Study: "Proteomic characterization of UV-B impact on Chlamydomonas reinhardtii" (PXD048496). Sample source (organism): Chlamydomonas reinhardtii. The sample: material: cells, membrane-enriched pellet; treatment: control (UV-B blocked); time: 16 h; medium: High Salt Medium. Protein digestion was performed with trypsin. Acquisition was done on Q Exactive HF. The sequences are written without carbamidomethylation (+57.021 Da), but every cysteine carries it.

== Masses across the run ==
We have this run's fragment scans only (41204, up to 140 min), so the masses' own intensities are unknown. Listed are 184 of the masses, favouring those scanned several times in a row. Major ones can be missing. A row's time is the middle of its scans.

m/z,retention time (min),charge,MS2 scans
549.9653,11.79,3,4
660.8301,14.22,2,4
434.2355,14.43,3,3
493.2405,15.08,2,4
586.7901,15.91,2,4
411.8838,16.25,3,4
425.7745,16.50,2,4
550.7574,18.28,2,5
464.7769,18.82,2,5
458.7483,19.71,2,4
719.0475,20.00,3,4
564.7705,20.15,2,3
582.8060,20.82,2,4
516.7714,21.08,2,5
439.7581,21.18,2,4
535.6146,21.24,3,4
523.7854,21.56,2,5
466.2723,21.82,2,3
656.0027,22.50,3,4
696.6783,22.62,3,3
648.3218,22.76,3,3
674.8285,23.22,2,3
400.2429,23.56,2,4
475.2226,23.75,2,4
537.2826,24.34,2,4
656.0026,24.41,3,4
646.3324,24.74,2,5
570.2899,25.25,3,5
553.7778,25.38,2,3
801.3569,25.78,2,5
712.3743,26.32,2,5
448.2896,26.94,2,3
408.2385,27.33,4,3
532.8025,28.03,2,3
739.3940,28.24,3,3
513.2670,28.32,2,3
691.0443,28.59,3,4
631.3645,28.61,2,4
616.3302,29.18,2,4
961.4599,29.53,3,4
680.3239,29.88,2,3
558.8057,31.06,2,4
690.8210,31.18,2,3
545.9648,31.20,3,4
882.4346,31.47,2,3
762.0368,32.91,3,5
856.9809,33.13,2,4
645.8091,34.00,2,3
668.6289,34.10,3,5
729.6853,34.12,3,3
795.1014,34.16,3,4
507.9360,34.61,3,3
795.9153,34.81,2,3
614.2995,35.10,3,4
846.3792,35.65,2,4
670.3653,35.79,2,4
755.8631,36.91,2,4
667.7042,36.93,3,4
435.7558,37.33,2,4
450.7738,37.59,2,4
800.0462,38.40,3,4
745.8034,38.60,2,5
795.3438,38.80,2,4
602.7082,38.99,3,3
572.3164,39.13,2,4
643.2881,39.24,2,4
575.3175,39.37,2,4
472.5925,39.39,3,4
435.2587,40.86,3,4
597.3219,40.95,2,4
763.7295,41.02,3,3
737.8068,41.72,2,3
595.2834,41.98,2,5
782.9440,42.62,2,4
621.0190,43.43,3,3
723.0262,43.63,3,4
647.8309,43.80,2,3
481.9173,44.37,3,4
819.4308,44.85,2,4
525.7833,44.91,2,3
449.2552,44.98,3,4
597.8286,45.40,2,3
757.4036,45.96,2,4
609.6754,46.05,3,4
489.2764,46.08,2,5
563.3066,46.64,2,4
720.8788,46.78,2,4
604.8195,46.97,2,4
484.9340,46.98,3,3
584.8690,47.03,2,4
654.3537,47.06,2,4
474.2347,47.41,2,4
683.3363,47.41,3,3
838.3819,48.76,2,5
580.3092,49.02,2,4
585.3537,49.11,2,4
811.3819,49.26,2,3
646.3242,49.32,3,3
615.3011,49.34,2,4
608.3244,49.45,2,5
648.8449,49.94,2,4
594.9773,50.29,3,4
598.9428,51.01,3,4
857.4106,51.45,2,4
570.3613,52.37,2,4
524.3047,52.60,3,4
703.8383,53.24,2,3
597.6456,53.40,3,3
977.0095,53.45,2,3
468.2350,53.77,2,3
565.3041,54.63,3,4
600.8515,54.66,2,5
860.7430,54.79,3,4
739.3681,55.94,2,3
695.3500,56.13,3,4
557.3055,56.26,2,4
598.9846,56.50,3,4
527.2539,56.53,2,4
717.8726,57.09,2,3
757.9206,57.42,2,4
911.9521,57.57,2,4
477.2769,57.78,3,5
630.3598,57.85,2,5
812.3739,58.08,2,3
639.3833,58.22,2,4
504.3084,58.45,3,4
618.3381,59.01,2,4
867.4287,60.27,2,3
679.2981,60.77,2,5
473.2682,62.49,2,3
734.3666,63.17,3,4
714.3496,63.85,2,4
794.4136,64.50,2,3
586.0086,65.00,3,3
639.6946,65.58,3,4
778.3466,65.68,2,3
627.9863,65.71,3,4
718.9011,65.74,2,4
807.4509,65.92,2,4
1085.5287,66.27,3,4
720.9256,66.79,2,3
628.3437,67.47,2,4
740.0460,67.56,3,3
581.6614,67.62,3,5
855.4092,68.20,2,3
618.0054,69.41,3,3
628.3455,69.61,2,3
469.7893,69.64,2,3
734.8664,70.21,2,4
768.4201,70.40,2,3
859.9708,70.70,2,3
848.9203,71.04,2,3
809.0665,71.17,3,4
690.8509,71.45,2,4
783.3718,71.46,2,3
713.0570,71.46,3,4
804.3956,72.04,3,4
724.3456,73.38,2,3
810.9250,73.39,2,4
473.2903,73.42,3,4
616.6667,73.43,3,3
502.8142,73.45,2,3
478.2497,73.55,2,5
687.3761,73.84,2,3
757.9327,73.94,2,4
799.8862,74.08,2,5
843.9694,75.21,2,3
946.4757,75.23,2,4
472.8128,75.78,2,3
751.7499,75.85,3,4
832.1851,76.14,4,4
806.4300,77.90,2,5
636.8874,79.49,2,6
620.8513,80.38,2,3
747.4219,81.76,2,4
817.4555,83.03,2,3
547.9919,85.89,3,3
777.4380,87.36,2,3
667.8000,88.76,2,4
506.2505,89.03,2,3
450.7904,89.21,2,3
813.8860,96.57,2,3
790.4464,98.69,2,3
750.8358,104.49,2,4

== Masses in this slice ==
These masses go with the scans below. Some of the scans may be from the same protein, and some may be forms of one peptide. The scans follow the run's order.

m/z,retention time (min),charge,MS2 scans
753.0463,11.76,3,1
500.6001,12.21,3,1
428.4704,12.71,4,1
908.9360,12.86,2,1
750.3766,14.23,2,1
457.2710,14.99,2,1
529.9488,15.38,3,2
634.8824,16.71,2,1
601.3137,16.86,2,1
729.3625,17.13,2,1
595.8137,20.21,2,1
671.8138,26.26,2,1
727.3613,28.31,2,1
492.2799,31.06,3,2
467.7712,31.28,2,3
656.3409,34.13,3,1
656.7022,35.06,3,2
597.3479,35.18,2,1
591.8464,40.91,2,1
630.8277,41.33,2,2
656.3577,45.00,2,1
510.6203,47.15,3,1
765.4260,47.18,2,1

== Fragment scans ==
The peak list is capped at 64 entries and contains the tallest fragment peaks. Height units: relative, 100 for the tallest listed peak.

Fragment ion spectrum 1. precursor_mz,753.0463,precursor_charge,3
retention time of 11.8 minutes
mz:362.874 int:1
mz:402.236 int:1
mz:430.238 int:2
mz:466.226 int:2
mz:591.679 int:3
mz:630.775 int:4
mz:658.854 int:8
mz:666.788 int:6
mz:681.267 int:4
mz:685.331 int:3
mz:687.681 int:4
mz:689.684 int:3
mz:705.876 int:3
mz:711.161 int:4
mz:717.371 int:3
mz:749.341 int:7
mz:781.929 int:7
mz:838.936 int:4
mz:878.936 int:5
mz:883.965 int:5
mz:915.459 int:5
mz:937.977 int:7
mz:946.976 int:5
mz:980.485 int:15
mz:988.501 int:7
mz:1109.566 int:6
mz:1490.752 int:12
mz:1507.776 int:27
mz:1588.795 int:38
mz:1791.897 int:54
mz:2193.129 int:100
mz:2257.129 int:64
Putative IDs:
- EAARPAPRPVSEATGVSDTM[Oxidation]AK, 0.90
Assignments:
ion	m/z
y4-CH4SO	402.236
y4	466.226
b14^2+	717.371
y7-H2O	749.341
b17^2+	838.936
y18^2+	915.459
b19-H2O^2+	937.977
b19^2+	946.976
b15	1490.752
b18	1791.897
precursor	2257.129

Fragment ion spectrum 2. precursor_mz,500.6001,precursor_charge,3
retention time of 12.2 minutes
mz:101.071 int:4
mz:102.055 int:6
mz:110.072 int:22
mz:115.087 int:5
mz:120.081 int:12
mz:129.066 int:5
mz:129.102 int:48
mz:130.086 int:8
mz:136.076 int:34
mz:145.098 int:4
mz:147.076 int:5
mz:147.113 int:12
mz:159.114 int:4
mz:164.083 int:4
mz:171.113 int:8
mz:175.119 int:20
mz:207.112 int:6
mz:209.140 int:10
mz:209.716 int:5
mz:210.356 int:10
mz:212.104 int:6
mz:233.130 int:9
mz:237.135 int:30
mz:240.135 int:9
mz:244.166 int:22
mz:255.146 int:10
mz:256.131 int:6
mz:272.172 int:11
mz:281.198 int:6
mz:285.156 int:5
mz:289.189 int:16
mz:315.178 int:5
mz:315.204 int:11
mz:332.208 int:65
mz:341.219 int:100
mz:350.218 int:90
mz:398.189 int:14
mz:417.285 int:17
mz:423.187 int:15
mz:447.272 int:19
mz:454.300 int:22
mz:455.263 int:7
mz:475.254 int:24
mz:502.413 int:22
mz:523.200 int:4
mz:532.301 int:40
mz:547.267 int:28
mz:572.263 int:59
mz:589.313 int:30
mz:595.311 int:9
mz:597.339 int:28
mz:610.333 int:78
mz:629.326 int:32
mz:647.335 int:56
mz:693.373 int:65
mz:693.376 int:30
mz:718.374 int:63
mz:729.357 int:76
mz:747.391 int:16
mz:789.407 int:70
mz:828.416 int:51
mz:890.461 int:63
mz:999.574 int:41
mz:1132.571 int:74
Putative IDs:
- HVLPYTAADDKAAK, 0.99
Assignments:
ion	m/z
imm(H)	110.072
y1-H2O	129.102
y1-NH3	130.086
imm(Y)	136.076
y3^2+	145.098
y1	147.113
a2	209.140
b2	237.135
y3	289.189
b3-H2O	332.208
b3	350.218
y4	417.285
b4	447.272
internal LPYT	475.254
y5	532.301
b5	610.333
y6-H2O	629.326
y6	647.335
b6-H2O	693.373
y7	718.374
y8	789.407
y9	890.461
y11-H2O	1132.571

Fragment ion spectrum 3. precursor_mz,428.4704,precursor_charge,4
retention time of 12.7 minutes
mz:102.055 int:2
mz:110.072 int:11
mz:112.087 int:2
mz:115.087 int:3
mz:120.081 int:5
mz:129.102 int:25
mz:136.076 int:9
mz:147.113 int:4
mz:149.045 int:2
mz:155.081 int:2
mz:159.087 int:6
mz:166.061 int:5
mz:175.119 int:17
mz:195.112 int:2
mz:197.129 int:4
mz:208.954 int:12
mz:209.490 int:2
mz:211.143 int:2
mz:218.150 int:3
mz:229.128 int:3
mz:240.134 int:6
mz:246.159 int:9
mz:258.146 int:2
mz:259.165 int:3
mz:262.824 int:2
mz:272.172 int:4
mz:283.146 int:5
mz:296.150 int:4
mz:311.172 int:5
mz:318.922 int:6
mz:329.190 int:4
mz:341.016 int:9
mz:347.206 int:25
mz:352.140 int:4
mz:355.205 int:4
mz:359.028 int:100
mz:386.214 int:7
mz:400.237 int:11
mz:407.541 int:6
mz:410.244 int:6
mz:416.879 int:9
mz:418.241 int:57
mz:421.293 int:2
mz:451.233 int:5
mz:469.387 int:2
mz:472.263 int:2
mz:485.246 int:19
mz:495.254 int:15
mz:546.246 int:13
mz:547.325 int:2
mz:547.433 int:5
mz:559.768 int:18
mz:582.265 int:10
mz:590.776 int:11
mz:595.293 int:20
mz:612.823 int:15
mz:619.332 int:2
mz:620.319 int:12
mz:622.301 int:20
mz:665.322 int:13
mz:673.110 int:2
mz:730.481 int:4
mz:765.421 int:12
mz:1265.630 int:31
Putative IDs:
- [Formyl]-HWKENEKEAIATAR, 0.85
Assignments:
ion	m/z
imm(E)	102.055
imm(H)	110.072
imm(R-NH3)	112.087
b1	166.061
y1	175.119
y2-NH3	229.128
y2	246.159
y3-H2O	329.190
y3	347.206
b2	352.140
y4	418.241
b8-H2O^2+	546.246
b9-NH3^2+	582.265
b9^2+	590.776

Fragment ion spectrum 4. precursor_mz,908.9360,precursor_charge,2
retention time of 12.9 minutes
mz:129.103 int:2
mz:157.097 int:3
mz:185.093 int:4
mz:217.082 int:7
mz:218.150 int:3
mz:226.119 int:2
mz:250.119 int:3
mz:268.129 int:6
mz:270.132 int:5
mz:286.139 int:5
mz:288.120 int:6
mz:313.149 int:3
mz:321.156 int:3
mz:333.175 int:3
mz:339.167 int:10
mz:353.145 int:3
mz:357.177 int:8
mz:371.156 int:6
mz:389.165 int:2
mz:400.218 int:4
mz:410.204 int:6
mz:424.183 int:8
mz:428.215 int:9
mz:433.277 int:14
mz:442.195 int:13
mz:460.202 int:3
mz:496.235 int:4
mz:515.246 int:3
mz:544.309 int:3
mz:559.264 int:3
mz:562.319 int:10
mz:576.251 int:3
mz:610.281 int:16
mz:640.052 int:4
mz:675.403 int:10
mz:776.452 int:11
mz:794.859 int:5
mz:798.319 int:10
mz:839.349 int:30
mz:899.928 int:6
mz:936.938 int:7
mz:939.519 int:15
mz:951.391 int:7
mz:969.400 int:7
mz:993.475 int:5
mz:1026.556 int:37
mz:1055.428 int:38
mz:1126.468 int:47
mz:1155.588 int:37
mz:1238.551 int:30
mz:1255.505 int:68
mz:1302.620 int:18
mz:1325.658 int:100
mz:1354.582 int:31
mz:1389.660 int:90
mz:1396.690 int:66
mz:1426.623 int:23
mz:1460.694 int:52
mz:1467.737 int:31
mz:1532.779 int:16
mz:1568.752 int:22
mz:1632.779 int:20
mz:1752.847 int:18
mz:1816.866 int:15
Putative IDs:
- SPTAASM[Oxidation]ESYTLEGTKK, 0.99
Assignments:
ion	m/z
y1-H2O	129.103
a2	157.097
b2	185.093
b3-H2O	268.129
b3	286.139
b4-H2O	339.167
b4	357.177
a5	400.218
b5-H2O	410.204
b5	428.215
y4	433.277
b6	515.246
y5-H2O	544.309
y5	562.319
y6	675.403
y7	776.452
precursor-H2O^2+	899.928
y8	939.519
y9	1026.556
y10	1155.588
y11	1302.620
y12-CH4SO	1325.658
y12	1389.660
y13-CH4SO	1396.690
y13	1460.694
y14-CH4SO	1467.737
y15	1632.779
precursor	1816.866
Likely also present: SEATAVEASEGGDNYDAK, 2+, precursor 907.39. Ions: b2 217.082, y2 218.150, b3 288.120, y3 333.175, b4 389.165, b5 460.202, y5 610.281, y8 839.349, y10 1055.428, y11 1126.468, y12 1255.505, y13 1354.582

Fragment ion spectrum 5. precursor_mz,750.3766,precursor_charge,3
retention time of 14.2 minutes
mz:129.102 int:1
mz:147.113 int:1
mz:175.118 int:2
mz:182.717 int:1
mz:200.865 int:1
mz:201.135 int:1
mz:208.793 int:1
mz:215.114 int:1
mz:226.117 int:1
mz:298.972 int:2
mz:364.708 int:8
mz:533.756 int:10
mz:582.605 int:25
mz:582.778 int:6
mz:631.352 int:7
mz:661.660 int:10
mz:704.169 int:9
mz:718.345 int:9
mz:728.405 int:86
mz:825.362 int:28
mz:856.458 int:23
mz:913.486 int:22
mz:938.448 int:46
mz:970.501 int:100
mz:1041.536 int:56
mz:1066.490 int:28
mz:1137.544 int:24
Putative IDs:
- AVCSAHGAALQAAAGGGAPGTGVAAR, 0.90
Assignments:
ion	m/z
y1	175.118
internal GAP	226.117
y8^2+	364.708
b11^2+	533.756
y7	631.352
y8	728.405
b9	825.362
y10	856.458
y11	913.486
b10	938.448
y12	970.501
y13	1041.536
b11	1066.490
b12	1137.544

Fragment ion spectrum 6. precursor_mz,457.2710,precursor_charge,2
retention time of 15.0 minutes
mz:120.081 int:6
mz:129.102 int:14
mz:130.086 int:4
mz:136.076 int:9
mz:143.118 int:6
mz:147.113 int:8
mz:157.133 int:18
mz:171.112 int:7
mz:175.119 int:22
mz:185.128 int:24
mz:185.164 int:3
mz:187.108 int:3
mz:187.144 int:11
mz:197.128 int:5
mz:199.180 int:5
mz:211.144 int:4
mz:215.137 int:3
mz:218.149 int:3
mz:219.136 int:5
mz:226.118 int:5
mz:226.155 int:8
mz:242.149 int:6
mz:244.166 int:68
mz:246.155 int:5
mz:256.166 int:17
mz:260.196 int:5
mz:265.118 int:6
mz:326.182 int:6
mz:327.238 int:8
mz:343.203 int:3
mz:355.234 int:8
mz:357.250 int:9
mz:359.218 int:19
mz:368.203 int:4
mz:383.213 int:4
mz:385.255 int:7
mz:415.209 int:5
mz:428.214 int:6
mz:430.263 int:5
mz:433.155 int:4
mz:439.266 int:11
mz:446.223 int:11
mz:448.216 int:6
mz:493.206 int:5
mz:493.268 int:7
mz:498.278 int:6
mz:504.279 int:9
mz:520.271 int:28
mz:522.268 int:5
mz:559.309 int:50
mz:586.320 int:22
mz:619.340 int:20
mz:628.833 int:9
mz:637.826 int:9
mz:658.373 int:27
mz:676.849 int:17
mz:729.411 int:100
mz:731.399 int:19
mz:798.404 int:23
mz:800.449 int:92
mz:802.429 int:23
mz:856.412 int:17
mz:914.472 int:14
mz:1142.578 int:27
Putative IDs:
- LAAVISDPK, 0.99
Assignments:
ion	m/z
y1-H2O	129.102
y1-NH3	130.086
internal AV-CO	143.118
y1	147.113
a2	157.133
internal AV	171.112
b2	185.128
y2-H2O	226.155
internal AAV	242.149
y2	244.166
b3	256.166
a4	327.238
b4	355.234
y4-H2O	428.214
y4	446.223
y5	559.309
y6	658.373
y7	729.411
y8	800.449

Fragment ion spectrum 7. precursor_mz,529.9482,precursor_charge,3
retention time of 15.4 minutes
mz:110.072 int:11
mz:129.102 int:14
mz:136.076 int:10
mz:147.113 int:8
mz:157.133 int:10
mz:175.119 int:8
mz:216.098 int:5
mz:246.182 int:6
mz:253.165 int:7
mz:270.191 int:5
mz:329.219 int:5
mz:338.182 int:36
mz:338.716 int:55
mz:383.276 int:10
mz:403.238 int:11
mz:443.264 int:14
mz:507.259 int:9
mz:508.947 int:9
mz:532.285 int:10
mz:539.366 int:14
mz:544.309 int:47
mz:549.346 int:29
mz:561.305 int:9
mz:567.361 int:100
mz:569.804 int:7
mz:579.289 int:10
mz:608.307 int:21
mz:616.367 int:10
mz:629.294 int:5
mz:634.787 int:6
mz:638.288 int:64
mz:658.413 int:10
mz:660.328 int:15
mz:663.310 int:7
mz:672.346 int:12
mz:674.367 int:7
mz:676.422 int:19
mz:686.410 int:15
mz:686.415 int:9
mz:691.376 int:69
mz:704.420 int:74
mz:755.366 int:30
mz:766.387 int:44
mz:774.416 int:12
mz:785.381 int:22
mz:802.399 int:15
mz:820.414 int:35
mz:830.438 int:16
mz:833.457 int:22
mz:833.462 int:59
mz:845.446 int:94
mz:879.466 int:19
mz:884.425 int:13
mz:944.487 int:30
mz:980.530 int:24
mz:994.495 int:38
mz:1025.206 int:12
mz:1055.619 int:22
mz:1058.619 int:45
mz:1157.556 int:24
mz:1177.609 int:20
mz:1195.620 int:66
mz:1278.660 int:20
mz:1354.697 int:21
Putative IDs:
- IRIPSHEFTGGM[Oxidation]VK, 0.99
Assignments:
ion	m/z
imm(H)	110.072
y1-H2O	129.102
y1	147.113
internal TGG	216.098
y2	246.182
b2-NH3	253.165
b2	270.191
y3-CH4SO	329.219
b3	383.276
y5-CH4SO	443.264
y5	507.259
b9-H2O^2+	532.285
a5	539.366
y6-CH4SO	544.309
b5-H2O	549.346
b5	567.361
b10^2+	569.804
y6	608.307
a6	676.422
b6-H2O	686.410
y7-CH4SO	691.376
b6	704.420
y8-CH4SO	820.414
b7	833.462
y8	884.425
b8	980.530
b11-H2O	1177.609
b11	1195.620
b12-CH4SO	1278.660

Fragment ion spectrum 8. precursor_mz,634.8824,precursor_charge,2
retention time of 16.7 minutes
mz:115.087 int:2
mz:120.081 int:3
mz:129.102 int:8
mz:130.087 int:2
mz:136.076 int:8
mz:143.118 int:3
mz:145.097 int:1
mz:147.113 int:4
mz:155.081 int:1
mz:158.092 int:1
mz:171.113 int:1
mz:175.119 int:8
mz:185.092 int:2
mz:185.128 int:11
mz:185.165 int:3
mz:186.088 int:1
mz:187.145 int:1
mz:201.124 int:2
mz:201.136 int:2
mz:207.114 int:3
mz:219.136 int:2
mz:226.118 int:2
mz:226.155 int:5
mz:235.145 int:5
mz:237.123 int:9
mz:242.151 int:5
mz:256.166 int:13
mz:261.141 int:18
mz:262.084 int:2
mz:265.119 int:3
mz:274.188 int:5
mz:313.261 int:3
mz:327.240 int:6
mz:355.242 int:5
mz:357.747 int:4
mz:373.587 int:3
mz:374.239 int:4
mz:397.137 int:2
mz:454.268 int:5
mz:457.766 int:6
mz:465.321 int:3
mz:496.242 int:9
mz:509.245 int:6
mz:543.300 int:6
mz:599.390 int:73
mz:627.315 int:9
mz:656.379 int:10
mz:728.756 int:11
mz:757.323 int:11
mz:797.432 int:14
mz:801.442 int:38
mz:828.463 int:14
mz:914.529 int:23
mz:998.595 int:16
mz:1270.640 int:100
Compared with scan 6, this peptide measures about 355.22 Da heavier. Shared peaks include that scan's b2, b3 and y1. Moved by the same mass: scan 6's y2 to 599.390 (y5 here), y4 to 801.442 (y7 here), y5 to 914.529 (y8 here).
Putative IDs:
- LAAVISDPKLNK, 0.99
Assignments:
ion	m/z
y1-H2O	129.102
y1-NH3	130.087
y1	147.113
b2	185.128
internal AAV	242.151
b3	256.166
y3	374.239
internal DPKL	454.268
y8^2+	457.766
y5	599.390
y7	801.442
y8	914.529

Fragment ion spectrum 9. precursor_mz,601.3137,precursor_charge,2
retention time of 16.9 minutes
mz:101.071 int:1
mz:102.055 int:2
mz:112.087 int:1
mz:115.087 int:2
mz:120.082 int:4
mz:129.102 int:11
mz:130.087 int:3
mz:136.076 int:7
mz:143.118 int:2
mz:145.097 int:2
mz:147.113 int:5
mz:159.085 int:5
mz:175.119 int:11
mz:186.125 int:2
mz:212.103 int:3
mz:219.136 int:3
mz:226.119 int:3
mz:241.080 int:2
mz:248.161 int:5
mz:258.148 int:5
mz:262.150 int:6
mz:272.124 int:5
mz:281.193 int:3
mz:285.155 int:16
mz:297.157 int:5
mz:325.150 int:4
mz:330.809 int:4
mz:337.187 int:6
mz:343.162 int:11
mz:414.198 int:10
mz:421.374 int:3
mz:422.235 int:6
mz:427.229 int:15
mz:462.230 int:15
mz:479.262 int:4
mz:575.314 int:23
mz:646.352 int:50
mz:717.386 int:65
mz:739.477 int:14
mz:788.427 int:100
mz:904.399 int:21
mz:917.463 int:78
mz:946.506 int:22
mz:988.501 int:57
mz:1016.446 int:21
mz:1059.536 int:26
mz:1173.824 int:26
Putative IDs:
- AAAAEAAALAESR, 0.99
Assignments:
ion	m/z
imm(E)	102.055
imm(R-NH3)	112.087
a2	115.087
y1	175.119
a3	186.125
y2	262.150
internal AAE	272.124
b4	285.155
internal AAAE	343.162
b5	414.198
y4	462.230
y5	575.314
y6	646.352
y7	717.386
y8	788.427
y9	917.463
y10	988.501
y11	1059.536

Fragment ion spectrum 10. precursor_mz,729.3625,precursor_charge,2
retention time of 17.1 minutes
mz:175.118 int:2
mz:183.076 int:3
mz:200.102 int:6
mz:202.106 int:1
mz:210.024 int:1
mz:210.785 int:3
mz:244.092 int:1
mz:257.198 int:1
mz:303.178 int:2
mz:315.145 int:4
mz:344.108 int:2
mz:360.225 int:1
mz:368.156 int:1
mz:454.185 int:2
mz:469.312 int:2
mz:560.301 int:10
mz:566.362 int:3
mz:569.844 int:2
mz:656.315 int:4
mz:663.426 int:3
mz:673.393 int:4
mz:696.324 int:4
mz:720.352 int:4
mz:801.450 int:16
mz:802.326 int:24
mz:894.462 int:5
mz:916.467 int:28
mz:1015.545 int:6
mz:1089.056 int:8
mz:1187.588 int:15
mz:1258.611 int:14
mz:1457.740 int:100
Putative IDs:
- AQAGDVDGAIAENVK, 0.99
Assignments:
ion	m/z
b2-NH3	183.076
b2	200.102
internal AGD	244.092
y3	360.225
y5	560.301
y6	673.393
precursor-H2O^2+	720.352
y8	801.450
y9	916.467
y10	1015.545
y12	1187.588
y13	1258.611

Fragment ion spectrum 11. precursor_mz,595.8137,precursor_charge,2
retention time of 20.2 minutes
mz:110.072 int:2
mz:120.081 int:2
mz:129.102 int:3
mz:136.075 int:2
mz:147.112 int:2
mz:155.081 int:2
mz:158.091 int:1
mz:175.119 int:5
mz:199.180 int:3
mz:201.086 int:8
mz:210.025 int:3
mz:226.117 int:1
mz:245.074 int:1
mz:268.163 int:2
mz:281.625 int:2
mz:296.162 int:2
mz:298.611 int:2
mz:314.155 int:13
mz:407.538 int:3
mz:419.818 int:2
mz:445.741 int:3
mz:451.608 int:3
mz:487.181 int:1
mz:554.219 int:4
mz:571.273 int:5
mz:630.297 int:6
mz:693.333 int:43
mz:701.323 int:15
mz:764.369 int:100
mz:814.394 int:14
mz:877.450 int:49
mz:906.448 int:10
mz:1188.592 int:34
Putative IDs:
- EALIASTAMQR, 0.99
Assignments:
ion	m/z
y1-NH3	158.091
y1	175.119
b2	201.086
b3-H2O	296.162
y6	693.333
y7	764.369
y8	877.450

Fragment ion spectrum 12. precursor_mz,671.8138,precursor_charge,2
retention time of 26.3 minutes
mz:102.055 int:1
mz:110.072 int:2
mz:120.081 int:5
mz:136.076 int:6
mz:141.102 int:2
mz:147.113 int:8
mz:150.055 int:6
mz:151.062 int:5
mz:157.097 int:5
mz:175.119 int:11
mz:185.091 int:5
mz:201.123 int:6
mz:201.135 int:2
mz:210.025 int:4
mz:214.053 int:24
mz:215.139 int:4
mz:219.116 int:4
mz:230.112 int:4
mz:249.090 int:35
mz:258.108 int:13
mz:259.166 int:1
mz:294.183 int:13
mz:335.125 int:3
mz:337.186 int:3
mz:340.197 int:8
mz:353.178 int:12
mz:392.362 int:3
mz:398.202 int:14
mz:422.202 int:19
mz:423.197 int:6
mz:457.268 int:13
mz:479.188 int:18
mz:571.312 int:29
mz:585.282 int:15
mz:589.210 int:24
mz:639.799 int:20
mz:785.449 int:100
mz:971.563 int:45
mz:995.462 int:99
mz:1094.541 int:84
Putative IDs:
- TM[Oxidation]VTDEGDAIFK, 0.90
Assignments:
ion	m/z
imm(E)	102.055
imm(F)	120.081
y1	147.113
b2-CH4SO	185.091
b2	249.090
y2	294.183
y9	995.462
y10	1094.541

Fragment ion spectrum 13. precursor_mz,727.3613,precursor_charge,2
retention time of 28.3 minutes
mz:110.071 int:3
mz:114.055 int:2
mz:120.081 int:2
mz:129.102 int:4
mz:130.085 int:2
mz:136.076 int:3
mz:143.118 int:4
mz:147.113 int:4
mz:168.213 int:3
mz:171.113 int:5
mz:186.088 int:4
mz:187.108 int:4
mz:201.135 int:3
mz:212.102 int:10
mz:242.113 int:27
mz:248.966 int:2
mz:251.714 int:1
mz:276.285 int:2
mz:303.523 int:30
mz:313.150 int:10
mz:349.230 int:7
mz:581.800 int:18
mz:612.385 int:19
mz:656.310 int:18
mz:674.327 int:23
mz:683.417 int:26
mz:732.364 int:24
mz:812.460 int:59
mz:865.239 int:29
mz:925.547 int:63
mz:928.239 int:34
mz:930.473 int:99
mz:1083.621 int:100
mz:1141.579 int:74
Putative IDs:
- [Acetyl]-AQAPNPTVDELEK, 0.99
Assignments:
ion	m/z
b1	114.055
y1-H2O	129.102
y1-NH3	130.085
y1	147.113
b2	242.113
b3	313.150
y8	930.473
y10	1141.579
Likely also present: AVAQGTLEAGAPVLR, 2+, precursor 726.91. Ions: b2 171.113, y6 612.385, y7 683.417, y8 812.460, y9 925.547, y11 1083.621

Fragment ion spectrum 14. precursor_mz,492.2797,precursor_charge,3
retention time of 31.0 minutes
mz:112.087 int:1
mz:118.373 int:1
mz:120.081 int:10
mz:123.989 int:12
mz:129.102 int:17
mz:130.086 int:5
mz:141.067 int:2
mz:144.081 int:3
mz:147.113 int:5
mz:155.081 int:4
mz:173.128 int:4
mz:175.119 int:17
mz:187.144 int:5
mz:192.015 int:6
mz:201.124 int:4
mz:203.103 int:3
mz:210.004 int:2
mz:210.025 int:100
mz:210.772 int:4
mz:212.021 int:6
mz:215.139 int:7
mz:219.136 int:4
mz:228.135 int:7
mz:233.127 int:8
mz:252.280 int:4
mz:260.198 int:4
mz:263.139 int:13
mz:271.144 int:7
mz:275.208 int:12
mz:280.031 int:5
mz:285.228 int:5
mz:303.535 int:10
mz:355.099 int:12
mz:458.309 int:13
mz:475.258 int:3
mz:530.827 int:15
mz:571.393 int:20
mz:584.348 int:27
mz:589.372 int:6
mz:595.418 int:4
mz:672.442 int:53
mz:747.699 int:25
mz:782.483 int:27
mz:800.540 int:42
Putative IDs:
- IEGDPYKTILVAR, 0.99
Assignments:
ion	m/z
imm(R-NH3)	112.087
y1	175.119
a2	215.139
y4	458.309
y9^2+	530.827
y5	571.393
y6	672.442
y7	800.540

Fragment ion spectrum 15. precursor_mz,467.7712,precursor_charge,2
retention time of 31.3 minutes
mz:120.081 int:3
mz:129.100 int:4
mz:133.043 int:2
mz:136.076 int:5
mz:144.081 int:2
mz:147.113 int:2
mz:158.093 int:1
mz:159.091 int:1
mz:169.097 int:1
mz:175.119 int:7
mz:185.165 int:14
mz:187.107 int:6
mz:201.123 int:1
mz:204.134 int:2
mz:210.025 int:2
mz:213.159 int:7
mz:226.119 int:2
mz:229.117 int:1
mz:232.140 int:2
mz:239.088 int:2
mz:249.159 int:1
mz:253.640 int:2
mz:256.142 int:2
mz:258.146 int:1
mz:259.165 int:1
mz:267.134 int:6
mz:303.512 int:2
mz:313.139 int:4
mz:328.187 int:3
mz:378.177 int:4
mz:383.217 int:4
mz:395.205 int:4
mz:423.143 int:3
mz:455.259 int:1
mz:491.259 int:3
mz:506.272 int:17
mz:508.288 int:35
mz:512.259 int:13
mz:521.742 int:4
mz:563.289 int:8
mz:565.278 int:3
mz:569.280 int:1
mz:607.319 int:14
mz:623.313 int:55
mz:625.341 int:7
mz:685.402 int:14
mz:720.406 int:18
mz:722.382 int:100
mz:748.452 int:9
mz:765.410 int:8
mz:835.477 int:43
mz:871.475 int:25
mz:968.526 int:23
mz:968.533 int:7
Putative IDs:
- VLVDLYGR, 0.99
Assignments:
ion	m/z
imm(Y)	136.076
y1-NH3	158.093
y1	175.119
a2	185.165
internal DL-CO	201.123
b2	213.159
internal DL	229.117
y2	232.140
internal LVD	328.187
y3-NH3	378.177
y3	395.205
y4-NH3	491.259
y4	508.288
y5	623.313
y6	722.382

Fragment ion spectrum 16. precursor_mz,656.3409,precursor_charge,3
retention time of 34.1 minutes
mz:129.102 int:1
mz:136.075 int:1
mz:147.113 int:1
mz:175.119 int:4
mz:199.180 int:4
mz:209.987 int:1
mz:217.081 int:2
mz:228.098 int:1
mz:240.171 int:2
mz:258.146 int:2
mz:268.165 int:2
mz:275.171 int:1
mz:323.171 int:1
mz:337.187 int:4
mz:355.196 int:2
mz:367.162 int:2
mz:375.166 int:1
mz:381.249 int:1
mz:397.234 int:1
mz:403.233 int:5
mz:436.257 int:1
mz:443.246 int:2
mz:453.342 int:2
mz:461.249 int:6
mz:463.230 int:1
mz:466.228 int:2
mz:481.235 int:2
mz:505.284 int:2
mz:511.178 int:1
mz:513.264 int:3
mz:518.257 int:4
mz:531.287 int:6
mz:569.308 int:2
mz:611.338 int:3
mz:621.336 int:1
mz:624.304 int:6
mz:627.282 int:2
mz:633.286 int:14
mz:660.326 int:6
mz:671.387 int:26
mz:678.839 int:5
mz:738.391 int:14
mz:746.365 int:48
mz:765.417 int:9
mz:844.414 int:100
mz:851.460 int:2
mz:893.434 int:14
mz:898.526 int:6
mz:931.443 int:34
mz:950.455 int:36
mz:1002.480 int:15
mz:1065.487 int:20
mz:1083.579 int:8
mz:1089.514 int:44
Putative IDs:
- LLSEPAPGISASPSEENLR, 0.99
Assignments:
ion	m/z
y1	175.119
a2	199.180
internal SE	217.081
internal GIS	258.146
internal PGI	268.165
internal PAPG	323.171
internal PGIS	355.196
internal PAPGI	436.257
b4	443.246
y8^2+	466.228
internal PGISAS	513.264
y4	531.287
b6	611.338
y5	660.326
y13^2+	678.839
b8	765.417
y7	844.414
y8	931.443
y9	1002.480
y10	1089.514

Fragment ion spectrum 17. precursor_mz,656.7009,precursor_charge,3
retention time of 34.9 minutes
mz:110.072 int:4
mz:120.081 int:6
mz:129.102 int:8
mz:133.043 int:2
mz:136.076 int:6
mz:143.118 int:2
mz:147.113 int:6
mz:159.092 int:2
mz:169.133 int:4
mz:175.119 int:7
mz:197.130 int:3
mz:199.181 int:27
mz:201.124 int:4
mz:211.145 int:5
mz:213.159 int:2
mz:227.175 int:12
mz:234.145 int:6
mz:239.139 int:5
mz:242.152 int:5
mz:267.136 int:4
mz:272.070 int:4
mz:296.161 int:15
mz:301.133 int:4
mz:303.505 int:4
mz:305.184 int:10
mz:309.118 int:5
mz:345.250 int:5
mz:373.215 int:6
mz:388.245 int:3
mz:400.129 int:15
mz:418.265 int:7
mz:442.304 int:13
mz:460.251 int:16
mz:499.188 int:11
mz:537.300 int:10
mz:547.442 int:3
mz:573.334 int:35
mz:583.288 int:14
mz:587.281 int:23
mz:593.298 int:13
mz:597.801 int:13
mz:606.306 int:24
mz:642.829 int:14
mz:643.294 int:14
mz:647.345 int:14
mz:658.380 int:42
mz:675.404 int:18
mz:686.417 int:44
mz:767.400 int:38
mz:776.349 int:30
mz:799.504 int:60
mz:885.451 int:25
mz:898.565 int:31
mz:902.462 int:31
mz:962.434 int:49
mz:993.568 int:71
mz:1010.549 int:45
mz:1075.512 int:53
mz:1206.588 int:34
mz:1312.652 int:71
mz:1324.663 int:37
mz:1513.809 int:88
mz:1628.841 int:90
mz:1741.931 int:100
Putative IDs:
- LLIN[Deamidated]GRPIDYHTGVIASK, 0.90
Assignments:
ion	m/z
imm(H)	110.072
y1-H2O	129.102
imm(Y)	136.076
y1	147.113
a2	199.181
y4-NH3^2+	201.124
b2	227.175
y2	234.145
y3	305.184
y4	418.265
b11^2+	647.345
y7-NH3	658.380
y7	675.404
b14-NH3^2+	767.400
b9	993.568
y14	1513.809
y15	1628.841
y16	1741.931

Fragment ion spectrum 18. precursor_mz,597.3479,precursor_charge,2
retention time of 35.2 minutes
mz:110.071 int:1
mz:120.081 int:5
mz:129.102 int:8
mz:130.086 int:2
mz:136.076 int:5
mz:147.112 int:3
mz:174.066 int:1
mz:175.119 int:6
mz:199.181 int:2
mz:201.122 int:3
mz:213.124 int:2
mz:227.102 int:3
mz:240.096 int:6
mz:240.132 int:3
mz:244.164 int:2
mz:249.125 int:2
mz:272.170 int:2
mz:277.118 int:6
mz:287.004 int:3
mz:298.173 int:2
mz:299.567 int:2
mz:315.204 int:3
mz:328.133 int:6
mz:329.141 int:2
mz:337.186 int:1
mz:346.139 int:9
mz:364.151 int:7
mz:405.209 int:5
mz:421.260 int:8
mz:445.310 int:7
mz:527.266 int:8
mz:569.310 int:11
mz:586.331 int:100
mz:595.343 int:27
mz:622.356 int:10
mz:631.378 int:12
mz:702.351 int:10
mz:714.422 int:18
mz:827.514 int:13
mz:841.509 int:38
Putative IDs:
- [Gln->pyro-Glu]-QQLPLADGLKK, 0.99
Assignments:
ion	m/z
y1-H2O	129.102
y1-NH3	130.086
y1	147.112
b2	240.096
y8^2+	421.260
y4	445.310
y6	631.378
y8	841.509

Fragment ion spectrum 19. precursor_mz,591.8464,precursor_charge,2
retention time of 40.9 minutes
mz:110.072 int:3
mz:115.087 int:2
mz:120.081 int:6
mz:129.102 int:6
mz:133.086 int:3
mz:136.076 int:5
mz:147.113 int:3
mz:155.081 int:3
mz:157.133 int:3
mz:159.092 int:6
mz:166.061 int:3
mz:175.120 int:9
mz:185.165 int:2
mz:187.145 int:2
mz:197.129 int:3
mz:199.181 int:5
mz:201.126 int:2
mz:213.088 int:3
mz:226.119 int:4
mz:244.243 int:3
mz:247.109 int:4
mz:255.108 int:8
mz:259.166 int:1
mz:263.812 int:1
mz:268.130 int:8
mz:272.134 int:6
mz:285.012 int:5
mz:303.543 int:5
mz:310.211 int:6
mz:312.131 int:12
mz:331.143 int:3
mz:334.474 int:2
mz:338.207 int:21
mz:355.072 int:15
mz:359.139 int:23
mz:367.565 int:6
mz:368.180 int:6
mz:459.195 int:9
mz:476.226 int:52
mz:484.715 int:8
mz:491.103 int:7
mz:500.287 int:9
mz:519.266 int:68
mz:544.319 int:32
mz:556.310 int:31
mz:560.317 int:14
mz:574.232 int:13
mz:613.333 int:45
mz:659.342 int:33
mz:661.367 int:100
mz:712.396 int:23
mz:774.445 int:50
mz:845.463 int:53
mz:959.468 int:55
Putative IDs:
- [Gln->pyro-Glu]-QLLALTQERK, 0.98
Assignments:
ion	m/z
y1-H2O	129.102
y1	147.113
a2	197.129
a3	310.211
b3	338.207
y4	560.317
y5	661.367
y6	774.445

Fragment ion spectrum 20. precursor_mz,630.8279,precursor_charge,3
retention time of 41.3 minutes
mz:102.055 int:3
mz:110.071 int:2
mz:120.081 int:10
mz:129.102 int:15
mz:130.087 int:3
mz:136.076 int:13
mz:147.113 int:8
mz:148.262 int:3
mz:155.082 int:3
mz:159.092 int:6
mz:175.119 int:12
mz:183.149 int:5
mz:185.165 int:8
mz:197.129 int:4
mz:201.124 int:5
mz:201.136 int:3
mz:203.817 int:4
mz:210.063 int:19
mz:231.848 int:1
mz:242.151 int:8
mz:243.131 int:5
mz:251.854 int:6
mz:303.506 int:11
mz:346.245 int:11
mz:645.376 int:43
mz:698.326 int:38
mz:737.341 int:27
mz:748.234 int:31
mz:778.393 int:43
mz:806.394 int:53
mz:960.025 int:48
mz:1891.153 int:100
Putative IDs: unassigned

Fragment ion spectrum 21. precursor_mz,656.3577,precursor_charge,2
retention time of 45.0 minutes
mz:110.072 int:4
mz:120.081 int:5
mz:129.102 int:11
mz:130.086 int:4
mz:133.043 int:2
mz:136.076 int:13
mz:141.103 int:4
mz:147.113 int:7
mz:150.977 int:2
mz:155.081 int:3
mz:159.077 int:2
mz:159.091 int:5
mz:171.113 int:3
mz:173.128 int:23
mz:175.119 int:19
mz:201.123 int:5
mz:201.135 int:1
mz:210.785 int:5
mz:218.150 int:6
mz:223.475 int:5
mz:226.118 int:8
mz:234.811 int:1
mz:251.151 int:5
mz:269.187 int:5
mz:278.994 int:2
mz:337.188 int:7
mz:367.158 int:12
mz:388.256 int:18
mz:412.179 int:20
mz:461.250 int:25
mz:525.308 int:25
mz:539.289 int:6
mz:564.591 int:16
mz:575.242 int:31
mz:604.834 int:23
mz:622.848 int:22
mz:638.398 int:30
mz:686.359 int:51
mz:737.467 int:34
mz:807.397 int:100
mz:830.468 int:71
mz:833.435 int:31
Putative IDs:
- [Gln->pyro-Glu]-QSVNYVIHGLAK, 0.99
Assignments:
ion	m/z
imm(H)	110.072
y1-H2O	129.102
y1-NH3	130.086
imm(Y)	136.076
y1	147.113
y2-NH3	201.123
y2	218.150
y4	388.256
b4	412.179
y5	525.308
b5	575.242
y6	638.398
y7	737.467

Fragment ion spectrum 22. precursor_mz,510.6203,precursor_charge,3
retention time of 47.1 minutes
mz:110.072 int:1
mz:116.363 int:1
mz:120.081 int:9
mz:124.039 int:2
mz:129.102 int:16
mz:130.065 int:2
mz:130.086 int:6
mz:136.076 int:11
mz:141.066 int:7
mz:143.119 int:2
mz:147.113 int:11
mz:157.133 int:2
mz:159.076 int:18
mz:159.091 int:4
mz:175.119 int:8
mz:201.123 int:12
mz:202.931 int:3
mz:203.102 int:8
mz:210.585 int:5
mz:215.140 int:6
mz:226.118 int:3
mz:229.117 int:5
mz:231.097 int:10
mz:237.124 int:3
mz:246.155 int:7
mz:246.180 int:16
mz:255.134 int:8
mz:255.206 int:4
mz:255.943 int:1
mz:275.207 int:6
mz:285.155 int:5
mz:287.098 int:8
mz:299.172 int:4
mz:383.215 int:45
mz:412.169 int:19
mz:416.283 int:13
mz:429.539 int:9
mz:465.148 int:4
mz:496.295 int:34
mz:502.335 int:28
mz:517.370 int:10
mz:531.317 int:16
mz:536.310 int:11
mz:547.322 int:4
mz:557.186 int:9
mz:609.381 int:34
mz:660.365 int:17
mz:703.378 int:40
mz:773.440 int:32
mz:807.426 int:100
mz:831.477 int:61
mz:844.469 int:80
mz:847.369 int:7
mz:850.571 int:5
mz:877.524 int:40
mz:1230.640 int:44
Putative IDs:
- VTELDKALEDAVVK, 0.99
Assignments:
ion	m/z
y1-H2O	129.102
y1-NH3	130.086
y1	147.113
b2	201.123
y2	246.180
y4	416.283
y5	531.317
y6	660.365
y7	773.440
y8	844.469

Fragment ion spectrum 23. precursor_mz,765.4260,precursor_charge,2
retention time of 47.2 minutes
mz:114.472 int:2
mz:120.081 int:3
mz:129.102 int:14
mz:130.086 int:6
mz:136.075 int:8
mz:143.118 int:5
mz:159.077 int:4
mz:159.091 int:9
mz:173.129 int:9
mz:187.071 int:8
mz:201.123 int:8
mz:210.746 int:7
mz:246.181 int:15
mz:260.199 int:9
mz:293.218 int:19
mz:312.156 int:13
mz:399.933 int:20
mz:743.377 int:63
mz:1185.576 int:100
Putative IDs:
- VTELDKALEDAVVK, 0.60
Assignments:
ion	m/z
y1-H2O	129.102
y1-NH3	130.086
internal DA-CO	159.077
a2	173.129
internal DA	187.071
b2	201.123
y2	246.181
b3-H2O	312.156
b11	1185.576

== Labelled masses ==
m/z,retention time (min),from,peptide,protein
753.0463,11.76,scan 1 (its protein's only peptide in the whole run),EAARPAPRPVSEATGVSDTM[Oxidation]AK,Uncharacterized protein (A0A2K3DHB0) (rests on one peptide)
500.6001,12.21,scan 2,HVLPYTAADDKAAK,peptidylprolyl isomerase (A8JD56)
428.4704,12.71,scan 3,[Formyl]-HWKENEKEAIATAR,Uncharacterized protein (A8HQ77)
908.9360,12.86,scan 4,SPTAASM[Oxidation]ESYTLEGTKK,Uncharacterized protein (A8HNG8)
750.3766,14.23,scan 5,AVCSAHGAALQAAAGGGAPGTGVAAR,UTP1m
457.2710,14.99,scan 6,LAAVISDPK,PORA
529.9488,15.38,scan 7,IRIPSHEFTGGM[Oxidation]VK,Uncharacterized protein (A8HNG8)
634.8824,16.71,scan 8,LAAVISDPKLNK,PORA
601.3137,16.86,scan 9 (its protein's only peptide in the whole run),AAAAEAAALAESR,NADP-dependent oxidoreductase domain-containing protein (A0A2K3CYM5) (rests on one peptide)
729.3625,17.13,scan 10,AQAGDVDGAIAENVK,beta-CA2
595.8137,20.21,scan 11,EALIASTAMQR,peptidylprolyl isomerase (A8JD56)
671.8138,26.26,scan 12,TM[Oxidation]VTDEGDAIFK,S1 motif domain-containing protein (A0A2K3D261)
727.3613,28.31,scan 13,[Acetyl]-AQAPNPTVDELEK,Small nuclear ribonucleoprotein Sm D2 (A8I074)
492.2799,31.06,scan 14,IEGDPYKTILVAR,Uncharacterized protein (A8J8G5)
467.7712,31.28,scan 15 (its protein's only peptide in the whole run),VLVDLYGR,Uncharacterized protein (A0A2K3DYY4) (rests on one peptide)
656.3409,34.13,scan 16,LLSEPAPGISASPSEENLR,Uncharacterized protein (A8HQ77)
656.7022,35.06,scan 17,LLIN[Deamidated]GRPIDYHTGVIASK,Dihydrolipoyl dehydrogenase (A0A2K3E5S1)
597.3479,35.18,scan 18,[Gln->pyro-Glu]-QQLPLADGLKK,Uncharacterized protein (A8J8G5)
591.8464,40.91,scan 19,[Gln->pyro-Glu]-QLLALTQERK,Aspartate aminotransferase (A8J129)
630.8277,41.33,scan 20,no label,-
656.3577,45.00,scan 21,[Gln->pyro-Glu]-QSVNYVIHGLAK,ENTH domain-containing protein (A0A2K3DEC1)
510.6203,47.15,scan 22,VTELDKALEDAVVK,peptidylprolyl isomerase (A8JD56)
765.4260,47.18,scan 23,VTELDKALEDAVVK (uncertain),"peptidylprolyl isomerase (A8JD56), if the peptide is right"

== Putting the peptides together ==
- Scans 2, 11 and 22: 3 peptides of peptidylprolyl isomerase (CHLRE_01g001750v5, A8JD56). These scans cover residues 368-392 and 527-540 of its 548 residues. Scan 23 may belong here too.
- Scans 3 and 16: 2 peptides of Uncharacterized protein (CHLRE_01g026600v5, A8HQ77). These scans cover residues 23-41 and 136-149 of its 158 residues.
- Scans 4 and 7: 2 peptides of Uncharacterized protein (CHLRE_01g051500v5, A8HNG8). These scans cover residues 55-68 and 76-92 of its 117 residues.
- Scans 6 and 8: 2 peptides of Protochlorophyllide reductase, chloroplastic (PORA, Q39617). These scans cover residues 343-354 of its 397 residues.
- Scans 14 and 18: 2 peptides of Uncharacterized protein (CHLRE_16g656250v5, A8J8G5). These scans cover residues 45-55 and 145-157 of its 394 residues.